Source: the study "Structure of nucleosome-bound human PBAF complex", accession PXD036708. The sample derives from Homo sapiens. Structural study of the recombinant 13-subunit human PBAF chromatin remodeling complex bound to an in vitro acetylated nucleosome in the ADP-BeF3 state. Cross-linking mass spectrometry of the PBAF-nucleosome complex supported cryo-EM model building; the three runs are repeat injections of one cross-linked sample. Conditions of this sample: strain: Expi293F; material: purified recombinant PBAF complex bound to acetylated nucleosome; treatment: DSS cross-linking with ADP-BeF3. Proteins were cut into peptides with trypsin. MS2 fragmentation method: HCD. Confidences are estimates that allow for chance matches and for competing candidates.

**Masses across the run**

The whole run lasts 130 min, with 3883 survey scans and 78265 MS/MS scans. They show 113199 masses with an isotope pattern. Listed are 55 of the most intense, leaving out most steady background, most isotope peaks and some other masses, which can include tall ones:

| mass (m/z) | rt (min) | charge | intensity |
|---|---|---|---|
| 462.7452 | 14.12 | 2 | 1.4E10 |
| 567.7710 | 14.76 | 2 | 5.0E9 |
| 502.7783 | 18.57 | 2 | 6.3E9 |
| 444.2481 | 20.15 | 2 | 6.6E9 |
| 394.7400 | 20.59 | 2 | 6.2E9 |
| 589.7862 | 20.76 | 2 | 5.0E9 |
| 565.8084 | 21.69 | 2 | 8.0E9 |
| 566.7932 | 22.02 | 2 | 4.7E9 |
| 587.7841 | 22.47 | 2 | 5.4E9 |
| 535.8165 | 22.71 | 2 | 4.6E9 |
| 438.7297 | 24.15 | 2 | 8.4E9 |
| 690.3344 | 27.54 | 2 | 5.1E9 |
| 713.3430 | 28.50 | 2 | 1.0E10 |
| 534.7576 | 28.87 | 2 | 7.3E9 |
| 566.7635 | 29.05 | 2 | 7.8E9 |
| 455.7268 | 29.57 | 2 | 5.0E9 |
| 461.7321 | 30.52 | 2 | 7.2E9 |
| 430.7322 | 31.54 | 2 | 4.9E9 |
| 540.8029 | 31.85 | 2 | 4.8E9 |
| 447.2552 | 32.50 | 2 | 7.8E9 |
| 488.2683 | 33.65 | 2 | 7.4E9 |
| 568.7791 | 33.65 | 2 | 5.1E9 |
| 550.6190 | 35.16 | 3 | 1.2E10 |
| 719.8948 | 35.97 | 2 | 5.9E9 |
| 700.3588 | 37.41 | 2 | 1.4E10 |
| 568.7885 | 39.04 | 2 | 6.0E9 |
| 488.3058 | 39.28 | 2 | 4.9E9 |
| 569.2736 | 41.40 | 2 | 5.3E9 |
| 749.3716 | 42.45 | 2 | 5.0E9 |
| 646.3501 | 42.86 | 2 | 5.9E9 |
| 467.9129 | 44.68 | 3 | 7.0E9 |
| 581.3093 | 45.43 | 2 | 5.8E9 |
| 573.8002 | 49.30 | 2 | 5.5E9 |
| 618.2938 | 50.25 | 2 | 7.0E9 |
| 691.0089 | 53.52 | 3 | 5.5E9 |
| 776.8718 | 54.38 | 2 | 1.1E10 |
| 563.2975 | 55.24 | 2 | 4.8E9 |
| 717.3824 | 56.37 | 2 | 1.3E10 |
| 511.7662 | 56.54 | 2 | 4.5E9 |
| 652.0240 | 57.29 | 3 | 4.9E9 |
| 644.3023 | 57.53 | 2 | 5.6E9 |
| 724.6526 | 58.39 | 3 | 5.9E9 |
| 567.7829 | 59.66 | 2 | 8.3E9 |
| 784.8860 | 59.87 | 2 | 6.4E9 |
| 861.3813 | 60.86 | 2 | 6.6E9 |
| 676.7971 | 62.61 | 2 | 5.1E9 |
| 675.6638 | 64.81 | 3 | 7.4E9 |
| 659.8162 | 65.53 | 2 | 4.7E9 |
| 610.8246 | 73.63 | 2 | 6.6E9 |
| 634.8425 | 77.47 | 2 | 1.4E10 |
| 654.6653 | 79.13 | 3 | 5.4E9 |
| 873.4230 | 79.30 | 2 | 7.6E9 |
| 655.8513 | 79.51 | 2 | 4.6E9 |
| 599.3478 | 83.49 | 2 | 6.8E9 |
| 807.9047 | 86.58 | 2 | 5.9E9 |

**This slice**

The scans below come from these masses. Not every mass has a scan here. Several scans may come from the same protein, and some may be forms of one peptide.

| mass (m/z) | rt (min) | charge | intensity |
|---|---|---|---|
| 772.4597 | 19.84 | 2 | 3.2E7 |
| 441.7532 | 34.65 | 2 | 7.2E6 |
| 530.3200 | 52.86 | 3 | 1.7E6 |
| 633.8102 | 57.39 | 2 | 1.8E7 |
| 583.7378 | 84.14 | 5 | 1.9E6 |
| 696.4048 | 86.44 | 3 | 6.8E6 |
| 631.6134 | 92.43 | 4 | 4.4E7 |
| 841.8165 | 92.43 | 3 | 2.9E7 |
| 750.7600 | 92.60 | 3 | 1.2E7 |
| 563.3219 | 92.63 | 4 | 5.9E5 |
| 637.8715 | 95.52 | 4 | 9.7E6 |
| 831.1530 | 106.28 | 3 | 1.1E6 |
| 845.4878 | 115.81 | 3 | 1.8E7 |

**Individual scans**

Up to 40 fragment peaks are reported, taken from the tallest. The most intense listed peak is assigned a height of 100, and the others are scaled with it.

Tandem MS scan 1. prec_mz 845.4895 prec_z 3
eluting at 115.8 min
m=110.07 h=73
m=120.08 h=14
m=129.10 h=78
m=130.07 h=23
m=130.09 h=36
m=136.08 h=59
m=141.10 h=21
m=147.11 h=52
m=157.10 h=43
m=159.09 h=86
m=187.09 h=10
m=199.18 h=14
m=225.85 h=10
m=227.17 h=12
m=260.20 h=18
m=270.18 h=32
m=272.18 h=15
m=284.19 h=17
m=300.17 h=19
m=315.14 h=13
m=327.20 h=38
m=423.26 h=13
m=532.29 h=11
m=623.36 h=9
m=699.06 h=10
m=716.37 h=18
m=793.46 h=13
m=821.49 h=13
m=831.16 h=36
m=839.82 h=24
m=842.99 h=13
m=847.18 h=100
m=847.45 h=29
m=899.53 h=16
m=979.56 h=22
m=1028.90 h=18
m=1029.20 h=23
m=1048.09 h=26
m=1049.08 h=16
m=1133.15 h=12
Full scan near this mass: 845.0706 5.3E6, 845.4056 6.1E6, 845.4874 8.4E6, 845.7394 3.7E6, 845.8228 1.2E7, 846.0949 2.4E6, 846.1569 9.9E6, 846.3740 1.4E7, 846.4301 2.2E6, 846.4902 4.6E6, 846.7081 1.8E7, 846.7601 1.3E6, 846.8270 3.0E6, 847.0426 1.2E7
Peptide candidates:
1. (carb)-LLGIHTQTRPVIIQALWQYIK (90%)
From: SWI/SNF-related matrix-associated actin-dependent regulator of chromatin subfamily D member 1 (SMARCD1, Q96GM5)
Fragment assignments:
y(1)	147.11
y(2)	260.20
y(3)	423.26
y(16)^2	979.56
y(17)^2	1048.09
y(19)^2	1133.15
y(20)^3	793.46
b(1)	157.10
b(2)	270.18
b(3)	327.20
b(15)^2	842.99
b(16)^2	899.53
y(1)-NH3	130.09
a(1)	129.10
internal II-CO	199.18
internal II	227.17
internal LW-CO	272.18
internal LGI	284.19
internal LW	300.17
internal WQ	315.14
immonium H	110.07
immonium Y	136.08
immonium W	159.09

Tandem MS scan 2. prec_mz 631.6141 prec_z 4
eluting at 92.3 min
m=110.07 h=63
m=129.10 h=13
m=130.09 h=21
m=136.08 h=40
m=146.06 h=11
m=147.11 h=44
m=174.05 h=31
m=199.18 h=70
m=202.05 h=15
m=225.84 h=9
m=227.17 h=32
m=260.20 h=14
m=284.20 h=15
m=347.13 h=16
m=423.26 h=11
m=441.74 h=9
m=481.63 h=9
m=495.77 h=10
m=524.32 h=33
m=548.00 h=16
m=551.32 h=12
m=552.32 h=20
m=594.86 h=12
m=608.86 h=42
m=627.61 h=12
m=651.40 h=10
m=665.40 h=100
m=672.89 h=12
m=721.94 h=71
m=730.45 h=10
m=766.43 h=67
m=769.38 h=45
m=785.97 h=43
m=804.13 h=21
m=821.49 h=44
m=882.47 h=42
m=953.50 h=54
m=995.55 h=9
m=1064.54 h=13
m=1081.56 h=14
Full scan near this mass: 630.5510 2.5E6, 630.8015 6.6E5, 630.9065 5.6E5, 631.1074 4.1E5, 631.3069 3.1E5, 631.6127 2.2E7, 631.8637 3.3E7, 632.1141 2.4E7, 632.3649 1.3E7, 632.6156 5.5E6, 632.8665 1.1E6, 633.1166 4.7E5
Against scan 1, this peptide measures about 11.02 Da lighter. The peaks in common include scan 1's y(1), y(2) and y(3).
Peptide candidates:
1. LLGIHTQTRPVIIQALW(diox)QYIK (90%)
From: SWI/SNF-related matrix-associated actin-dependent regulator of chromatin subfamily D member 1 (SMARCD1, Q96GM5)
Fragment assignments:
y(1)	147.11
y(2)	260.20
y(3)	423.26
y(4)	551.32
y(5)	769.38
y(6)	882.47
y(6)^2	441.74
y(7)	953.50
y(8)	1081.56
y(16)^2	995.55
y(19)^3	766.43
y(20)^3	804.13
b(2)	227.17
b(3)	284.20
b(11)^2	608.86
b(12)^2	665.40
b(13)^2	721.94
b(13)^3	481.63
b(14)^2	785.97
b(14)^3	524.32
b(15)^2	821.49
b(15)^3	548.00
y(1)-H2O	129.10
y(1)-NH3	130.09
y(8)-NH3	1064.54
a(2)	199.18
internal W(diox)Q	347.13
immonium H	110.07
immonium Y	136.08

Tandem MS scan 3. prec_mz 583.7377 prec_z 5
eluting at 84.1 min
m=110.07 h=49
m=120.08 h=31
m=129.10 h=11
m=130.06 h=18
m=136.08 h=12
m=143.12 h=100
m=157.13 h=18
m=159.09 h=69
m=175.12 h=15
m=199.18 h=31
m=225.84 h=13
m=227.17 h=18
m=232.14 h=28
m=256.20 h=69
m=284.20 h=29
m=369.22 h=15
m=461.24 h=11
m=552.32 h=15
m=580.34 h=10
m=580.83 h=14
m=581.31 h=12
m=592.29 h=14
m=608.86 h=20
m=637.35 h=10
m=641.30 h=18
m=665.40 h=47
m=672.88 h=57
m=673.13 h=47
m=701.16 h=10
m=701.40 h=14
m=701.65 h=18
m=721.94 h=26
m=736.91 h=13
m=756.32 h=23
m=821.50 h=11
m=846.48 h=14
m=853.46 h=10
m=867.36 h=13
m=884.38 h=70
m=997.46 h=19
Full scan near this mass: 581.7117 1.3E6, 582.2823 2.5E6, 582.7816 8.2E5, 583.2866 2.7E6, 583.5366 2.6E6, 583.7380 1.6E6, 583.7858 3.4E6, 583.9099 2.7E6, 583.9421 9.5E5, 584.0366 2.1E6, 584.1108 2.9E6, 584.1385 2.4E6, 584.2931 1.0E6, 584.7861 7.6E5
Peptide candidates:
1. LLGIHTQTRPVIIQALWQYIK(cam)THK (20%)
2. LLGIHTQTRPVIIQALWQYIKTH(cam)K (20%)
Localization is not certain.
From: SWI/SNF-related matrix-associated actin-dependent regulator of chromatin subfamily D member 1 (SMARCD1, Q96GM5), if the peptide is right
Fragment assignments for the leading candidate:
y(6)	846.48
y(8)^2	580.83
y(9)^2	637.35
y(10)^2	672.88
y(11)^2	736.91
b(2)	227.17
b(3)	284.20
b(11)^2	608.86
b(12)^2	665.40
b(13)^2	721.94
b(15)^2	821.50
y(1)-H2O	129.10
y(4)-H2O	552.32
a(2)	199.18
a(3)	256.20
prec-NH3^5	580.34
immonium H	110.07
immonium Y	136.08
immonium W	159.09

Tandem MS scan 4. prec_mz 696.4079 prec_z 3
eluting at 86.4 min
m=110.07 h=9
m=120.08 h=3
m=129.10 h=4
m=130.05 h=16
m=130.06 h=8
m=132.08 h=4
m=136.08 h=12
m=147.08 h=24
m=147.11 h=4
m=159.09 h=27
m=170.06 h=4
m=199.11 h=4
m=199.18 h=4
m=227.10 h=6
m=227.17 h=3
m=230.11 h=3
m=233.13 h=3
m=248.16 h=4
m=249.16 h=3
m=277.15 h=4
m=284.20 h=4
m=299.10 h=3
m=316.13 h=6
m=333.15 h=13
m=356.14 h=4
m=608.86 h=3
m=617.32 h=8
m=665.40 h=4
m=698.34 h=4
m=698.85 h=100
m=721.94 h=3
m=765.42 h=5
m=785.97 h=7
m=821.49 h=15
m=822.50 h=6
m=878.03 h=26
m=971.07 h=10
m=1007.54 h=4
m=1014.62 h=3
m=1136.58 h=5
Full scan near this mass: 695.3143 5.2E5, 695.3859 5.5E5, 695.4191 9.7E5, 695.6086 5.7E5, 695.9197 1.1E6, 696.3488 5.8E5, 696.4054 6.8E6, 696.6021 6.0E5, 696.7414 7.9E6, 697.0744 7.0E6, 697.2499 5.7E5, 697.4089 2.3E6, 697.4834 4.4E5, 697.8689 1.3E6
Against scan 2, this peptide measures about 436.23 Da lighter. Recurring here: that scan's b(2), b(3), b(11)^2, b(12)^2, b(13)^2, b(14)^2 and b(15)^2. Shifted by that mass: that scan's y(5) to 333.15 (y(2) here).
Peptide candidates:
1. LLGIHTQTRPVIIQALWQ (99%)
From: SWI/SNF-related matrix-associated actin-dependent regulator of chromatin subfamily D member 1 (SMARCD1, Q96GM5)
Fragment assignments:
y(1)	147.08
y(2)	333.15
b(2)	227.17
b(3)	284.20
b(11)^2	608.86
b(12)^2	665.40
b(13)^2	721.94
b(14)^2	785.97
b(15)^2	821.49
b(16)^2	878.03
b(17)^2	971.07
y(1)-NH3	130.05
y(2)-NH3	316.13
a(2)	199.18
internal TQ	230.11
immonium H	110.07
immonium W	159.09

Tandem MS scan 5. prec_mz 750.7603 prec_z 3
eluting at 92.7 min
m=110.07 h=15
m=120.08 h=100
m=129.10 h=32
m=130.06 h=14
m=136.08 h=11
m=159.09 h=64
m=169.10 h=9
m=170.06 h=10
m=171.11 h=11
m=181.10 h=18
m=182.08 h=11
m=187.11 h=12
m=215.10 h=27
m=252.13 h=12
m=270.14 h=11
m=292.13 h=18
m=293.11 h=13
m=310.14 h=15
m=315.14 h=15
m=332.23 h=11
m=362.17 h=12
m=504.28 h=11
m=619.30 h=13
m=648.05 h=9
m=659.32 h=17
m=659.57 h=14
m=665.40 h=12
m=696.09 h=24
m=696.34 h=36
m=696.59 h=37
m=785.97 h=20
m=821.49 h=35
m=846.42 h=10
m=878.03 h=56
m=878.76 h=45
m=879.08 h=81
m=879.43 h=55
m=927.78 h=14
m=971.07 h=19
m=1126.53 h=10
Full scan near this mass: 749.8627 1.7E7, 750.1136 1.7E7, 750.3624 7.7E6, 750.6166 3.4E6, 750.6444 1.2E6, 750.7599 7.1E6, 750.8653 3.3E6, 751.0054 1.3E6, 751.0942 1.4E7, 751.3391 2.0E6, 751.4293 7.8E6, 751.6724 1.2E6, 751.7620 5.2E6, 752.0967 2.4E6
Compared with scan 4, the neutral mass is about 163.06 Da heavier. The peaks in common include scan 4's b(12)^2, b(14)^2, b(15)^2, b(16)^2 and b(17)^2. Moved by the same mass: that scan's y(1) to 310.14 (y(2) here).
Peptide candidates:
1. LLGIHTQTRPVIIQALWQY (90%)
From: SWI/SNF-related matrix-associated actin-dependent regulator of chromatin subfamily D member 1 (SMARCD1, Q96GM5)
Fragment assignments:
y(1)	182.08
y(2)	310.14
b(12)^2	665.40
b(14)^2	785.97
b(15)^2	821.49
b(16)^2	878.03
b(17)^2	971.07
y(2)-H2O	292.13
y(2)-NH3	293.11
immonium H	110.07
immonium Y	136.08
immonium W	159.09

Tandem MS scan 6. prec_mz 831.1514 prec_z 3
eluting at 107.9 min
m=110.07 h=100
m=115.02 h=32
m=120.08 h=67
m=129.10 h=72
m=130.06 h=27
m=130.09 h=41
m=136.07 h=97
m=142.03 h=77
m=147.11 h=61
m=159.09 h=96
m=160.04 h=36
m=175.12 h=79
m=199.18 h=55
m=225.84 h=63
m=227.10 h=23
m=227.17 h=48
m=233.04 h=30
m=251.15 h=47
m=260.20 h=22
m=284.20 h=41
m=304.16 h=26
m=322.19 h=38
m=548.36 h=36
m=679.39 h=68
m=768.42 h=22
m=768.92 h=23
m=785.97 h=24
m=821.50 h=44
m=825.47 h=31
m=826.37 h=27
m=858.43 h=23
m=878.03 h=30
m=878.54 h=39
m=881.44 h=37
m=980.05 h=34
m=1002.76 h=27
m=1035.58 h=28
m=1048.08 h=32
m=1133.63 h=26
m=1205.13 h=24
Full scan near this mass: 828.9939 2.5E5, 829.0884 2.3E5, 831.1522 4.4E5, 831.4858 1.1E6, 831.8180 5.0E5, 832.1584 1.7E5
Compared with scan 2, this peptide measures about 31.99 Da lighter. Shared peaks include scan 2's b(2), b(3), b(14)^2, y(1) and y(2).
Peptide candidates:
1. LLGIHTQTRPVIIQALWQYIK (90%)
From: SWI/SNF-related matrix-associated actin-dependent regulator of chromatin subfamily D member 1 (SMARCD1, Q96GM5)
Fragment assignments:
y(1)	147.11
y(2)	260.20
y(17)^2	1048.08
b(2)	227.17
b(3)	284.20
b(14)^2	785.97
b(16)^2	878.03
y(1)-H2O	129.10
y(1)-NH3	130.09
y(11)-NH3^2	679.39
a(2)	199.18
prec-NH3^3	825.47
internal IH	251.15
immonium H	110.07
immonium Y	136.07
immonium W	159.09

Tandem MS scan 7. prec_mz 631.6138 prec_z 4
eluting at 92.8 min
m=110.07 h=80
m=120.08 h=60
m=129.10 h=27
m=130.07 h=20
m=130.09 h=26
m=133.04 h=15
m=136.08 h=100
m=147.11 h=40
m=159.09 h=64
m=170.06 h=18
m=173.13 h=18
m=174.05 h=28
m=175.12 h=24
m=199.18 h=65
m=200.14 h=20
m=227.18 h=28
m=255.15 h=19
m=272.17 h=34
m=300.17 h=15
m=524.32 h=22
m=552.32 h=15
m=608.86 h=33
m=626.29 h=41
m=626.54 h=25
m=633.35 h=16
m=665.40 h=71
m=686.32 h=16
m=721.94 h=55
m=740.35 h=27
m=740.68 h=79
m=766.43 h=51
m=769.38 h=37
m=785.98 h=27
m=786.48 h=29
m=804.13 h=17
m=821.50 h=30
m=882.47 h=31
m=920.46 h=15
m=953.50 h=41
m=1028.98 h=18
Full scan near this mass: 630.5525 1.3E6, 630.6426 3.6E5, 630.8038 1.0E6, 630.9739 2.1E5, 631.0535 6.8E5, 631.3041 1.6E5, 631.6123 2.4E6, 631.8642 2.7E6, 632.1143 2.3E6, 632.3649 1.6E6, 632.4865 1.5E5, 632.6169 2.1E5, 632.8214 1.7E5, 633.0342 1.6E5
Peptide candidates:
1. LLGIHTQTRPVIIQALW(diox)QYIK (35%)
From: SWI/SNF-related matrix-associated actin-dependent regulator of chromatin subfamily D member 1 (SMARCD1, Q96GM5), if the peptide is right
Fragment assignments:
y(1)	147.11
y(5)	769.38
y(6)	882.47
y(7)	953.50
y(19)^3	766.43
y(20)^3	804.13
b(2)	227.18
b(11)^2	608.86
b(12)^2	665.40
b(13)^2	721.94
b(14)^2	785.98
b(14)^3	524.32
b(15)^2	821.50
y(1)-H2O	129.10
y(1)-NH3	130.09
a(2)	199.18
immonium H	110.07
immonium Y	136.08
immonium W	159.09
b(14)^2 iso1	786.48

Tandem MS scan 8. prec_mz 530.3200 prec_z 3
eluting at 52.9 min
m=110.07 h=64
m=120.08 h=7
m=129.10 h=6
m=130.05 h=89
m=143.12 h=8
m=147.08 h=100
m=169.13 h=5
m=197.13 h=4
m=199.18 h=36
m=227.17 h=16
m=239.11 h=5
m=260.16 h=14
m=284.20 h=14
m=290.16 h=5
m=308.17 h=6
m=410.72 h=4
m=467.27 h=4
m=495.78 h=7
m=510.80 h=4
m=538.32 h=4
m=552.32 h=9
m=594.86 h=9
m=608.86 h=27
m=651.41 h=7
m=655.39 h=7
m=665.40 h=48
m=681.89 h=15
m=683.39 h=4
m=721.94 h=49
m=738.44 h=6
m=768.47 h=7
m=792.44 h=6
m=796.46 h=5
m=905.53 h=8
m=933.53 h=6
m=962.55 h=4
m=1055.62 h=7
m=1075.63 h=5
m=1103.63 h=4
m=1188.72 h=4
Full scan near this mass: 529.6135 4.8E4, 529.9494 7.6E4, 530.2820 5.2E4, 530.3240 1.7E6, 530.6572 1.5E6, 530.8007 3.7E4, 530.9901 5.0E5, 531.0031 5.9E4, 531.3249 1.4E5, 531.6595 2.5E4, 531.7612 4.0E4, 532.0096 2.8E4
Against scan 4, this peptide measures about 498.26 Da lighter. Recurring here: that scan's b(2), b(3), b(11)^2, b(12)^2, b(13)^2 and y(1).
Peptide candidates:
1. LLGIHTQTRPVIIQ (99%)
From: SWI/SNF-related matrix-associated actin-dependent regulator of chromatin subfamily D member 1 (SMARCD1, Q96GM5)
Fragment assignments:
y(1)	147.08
y(2)	260.16
y(9)	1055.62
y(12)^2	681.89
y(13)^2	738.44
b(2)	227.17
b(3)	284.20
b(9)^2	510.80
b(11)^2	608.86
b(12)^2	665.40
b(13)^2	721.94
y(1)-NH3	130.05
a(2)	199.18
internal PV-CO	169.13
internal PV	197.13
internal HT	239.11
internal GIH	308.17
immonium H	110.07

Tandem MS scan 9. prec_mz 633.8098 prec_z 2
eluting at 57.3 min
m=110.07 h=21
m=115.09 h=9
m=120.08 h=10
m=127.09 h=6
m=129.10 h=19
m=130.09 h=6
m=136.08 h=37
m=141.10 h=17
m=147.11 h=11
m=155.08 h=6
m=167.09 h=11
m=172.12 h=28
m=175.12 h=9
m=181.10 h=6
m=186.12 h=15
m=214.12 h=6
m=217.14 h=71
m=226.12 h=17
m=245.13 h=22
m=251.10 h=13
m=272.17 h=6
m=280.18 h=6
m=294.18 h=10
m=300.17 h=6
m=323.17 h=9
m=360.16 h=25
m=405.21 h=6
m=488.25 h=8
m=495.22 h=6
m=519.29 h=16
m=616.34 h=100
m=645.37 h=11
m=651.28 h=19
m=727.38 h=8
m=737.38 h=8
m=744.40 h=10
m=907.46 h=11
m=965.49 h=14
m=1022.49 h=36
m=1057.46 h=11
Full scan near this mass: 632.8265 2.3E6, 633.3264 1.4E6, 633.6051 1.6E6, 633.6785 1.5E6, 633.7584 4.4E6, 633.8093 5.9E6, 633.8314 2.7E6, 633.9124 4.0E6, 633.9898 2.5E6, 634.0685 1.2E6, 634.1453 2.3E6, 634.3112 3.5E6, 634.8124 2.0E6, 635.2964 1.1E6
Peptide candidates:
1. MLDYQPPQFK (99%)
From: SWI/SNF-related matrix-associated actin-dependent regulator of chromatin subfamily D member 1 (SMARCD1, Q96GM5) (or a close relative)
Fragment assignments:
y(1)	147.11
y(2)	294.18
y(4)	519.29
y(5)	616.34
y(6)	744.40
y(7)	907.46
y(8)	1022.49
b(2)	245.13
b(3)	360.16
b(5)	651.28
y(1)-H2O	129.10
y(1)-NH3	130.09
y(3)-NH3	405.21
y(6)-NH3	727.38
a(2)	217.14
internal QP	226.12
internal QPP	323.17
immonium F	120.08
immonium Y	136.08

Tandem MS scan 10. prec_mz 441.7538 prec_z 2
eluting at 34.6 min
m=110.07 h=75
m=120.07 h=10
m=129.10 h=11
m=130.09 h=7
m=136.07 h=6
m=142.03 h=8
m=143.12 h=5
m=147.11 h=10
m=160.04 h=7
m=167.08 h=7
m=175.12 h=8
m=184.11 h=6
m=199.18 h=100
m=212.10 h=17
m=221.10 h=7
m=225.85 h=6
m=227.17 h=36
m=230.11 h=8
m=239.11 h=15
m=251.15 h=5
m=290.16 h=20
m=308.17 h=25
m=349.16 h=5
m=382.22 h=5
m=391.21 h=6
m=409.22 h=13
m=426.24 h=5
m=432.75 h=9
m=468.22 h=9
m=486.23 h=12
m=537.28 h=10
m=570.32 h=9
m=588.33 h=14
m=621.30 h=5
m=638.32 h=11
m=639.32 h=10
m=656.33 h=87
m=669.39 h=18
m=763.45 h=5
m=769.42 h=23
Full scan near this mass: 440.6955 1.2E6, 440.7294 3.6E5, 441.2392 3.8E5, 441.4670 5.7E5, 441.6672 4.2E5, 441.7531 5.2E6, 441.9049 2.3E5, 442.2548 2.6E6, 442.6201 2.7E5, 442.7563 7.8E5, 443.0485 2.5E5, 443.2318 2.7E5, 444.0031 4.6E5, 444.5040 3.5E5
Peptide candidates:
1. LLGIHTQT (95%)
From: SWI/SNF-related matrix-associated actin-dependent regulator of chromatin subfamily D member 1 (SMARCD1, Q96GM5)
Fragment assignments:
y(1)	120.07
y(4)	486.23
y(6)	656.33
y(7)	769.42
b(2)	227.17
b(7)	763.45
b(7)^2	382.22
y(2)-H2O	230.11
y(4)-H2O	468.22
y(6)-H2O	638.32
a(2)	199.18
prec-H2O^2	432.75
internal HT-H2O	221.10
internal HT	239.11
internal IH	251.15
internal GIH	308.17
internal GIHT	409.22
immonium H	110.07

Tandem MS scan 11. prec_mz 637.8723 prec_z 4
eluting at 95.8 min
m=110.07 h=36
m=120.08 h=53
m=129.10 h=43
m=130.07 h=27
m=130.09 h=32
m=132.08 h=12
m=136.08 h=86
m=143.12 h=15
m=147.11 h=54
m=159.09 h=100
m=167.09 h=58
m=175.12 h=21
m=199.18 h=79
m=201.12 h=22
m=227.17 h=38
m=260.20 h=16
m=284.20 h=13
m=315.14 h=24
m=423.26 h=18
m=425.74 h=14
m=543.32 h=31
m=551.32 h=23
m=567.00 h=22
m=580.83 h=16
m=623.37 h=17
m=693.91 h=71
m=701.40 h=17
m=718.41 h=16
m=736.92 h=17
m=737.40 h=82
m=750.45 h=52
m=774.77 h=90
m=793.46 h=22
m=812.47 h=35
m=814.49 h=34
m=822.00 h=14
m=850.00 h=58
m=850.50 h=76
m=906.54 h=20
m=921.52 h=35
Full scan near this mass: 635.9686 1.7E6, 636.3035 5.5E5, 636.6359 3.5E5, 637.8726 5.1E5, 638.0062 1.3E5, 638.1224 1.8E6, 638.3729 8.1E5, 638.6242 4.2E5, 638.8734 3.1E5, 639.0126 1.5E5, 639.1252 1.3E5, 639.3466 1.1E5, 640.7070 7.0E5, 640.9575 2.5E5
Peptide candidates:
1. LLGIH(cam)TQTRPVIIQALWQYIK (45%)
2. (cam)-LLGIHTQTRPVIIQALWQYIK (10%)
Localization is not certain.
From: SWI/SNF-related matrix-associated actin-dependent regulator of chromatin subfamily D member 1 (SMARCD1, Q96GM5), if the peptide is right
Fragment assignments for the leading candidate:
y(1)	147.11
y(2)	260.20
y(3)	423.26
y(4)	551.32
y(5)	737.40
y(6)^2	425.74
y(19)^3	774.77
y(20)^3	812.47
b(2)	227.17
b(3)	284.20
b(8)	921.52
b(12)^2	693.91
b(13)^2	750.45
b(14)^2	814.49
b(14)^3	543.32
b(15)^2	850.00
b(15)^3	567.00
b(16)^2	906.54
y(1)-H2O	129.10
y(1)-NH3	130.09
a(2)	199.18
internal WQ	315.14
immonium H	110.07
immonium Y	136.08
immonium W	159.09

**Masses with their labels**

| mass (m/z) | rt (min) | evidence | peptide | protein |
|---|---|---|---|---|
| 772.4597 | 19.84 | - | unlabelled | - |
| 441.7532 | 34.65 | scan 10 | LLGIHTQT | SMARCD1 |
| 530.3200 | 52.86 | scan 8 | LLGIHTQTRPVIIQ | SMARCD1 |
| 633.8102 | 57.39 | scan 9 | MLDYQPPQFK | SMARCD1 (or a close relative) |
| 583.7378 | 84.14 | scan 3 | LLGIHTQTRPVIIQALWQYIK(cam)THK (only a guess) | SMARCD1, if the peptide is right |
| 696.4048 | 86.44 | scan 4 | LLGIHTQTRPVIIQALWQ | SMARCD1 |
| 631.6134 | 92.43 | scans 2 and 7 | LLGIHTQTRPVIIQALW(diox)QYIK | SMARCD1 |
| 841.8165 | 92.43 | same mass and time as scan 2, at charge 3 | LLGIHTQTRPVIIQALW(diox)QYIK | SMARCD1 |
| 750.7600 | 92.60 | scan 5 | LLGIHTQTRPVIIQALWQY | SMARCD1 |
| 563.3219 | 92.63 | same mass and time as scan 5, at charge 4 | LLGIHTQTRPVIIQALWQY | SMARCD1 |
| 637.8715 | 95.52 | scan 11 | LLGIH(cam)TQTRPVIIQALWQYIK (only a guess) | SMARCD1, if the peptide is right |
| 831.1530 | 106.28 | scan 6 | LLGIHTQTRPVIIQALWQYIK | SMARCD1 |
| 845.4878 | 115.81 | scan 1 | (carb)-LLGIHTQTRPVIIQALWQYIK | SMARCD1 |

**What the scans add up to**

- Scans 1, 2, 4, 5, 6, 8, 9 and 10: 6 peptides of SWI/SNF-related matrix-associated actin-dependent regulator of chromatin subfamily D member 1 (SMARCD1, Q96GM5). These scans cover residues 287-296 and 304-324 of its 515 residues. 1 of the peptides could also come from a close relative. Scans 3, 7 and 11 may belong here too.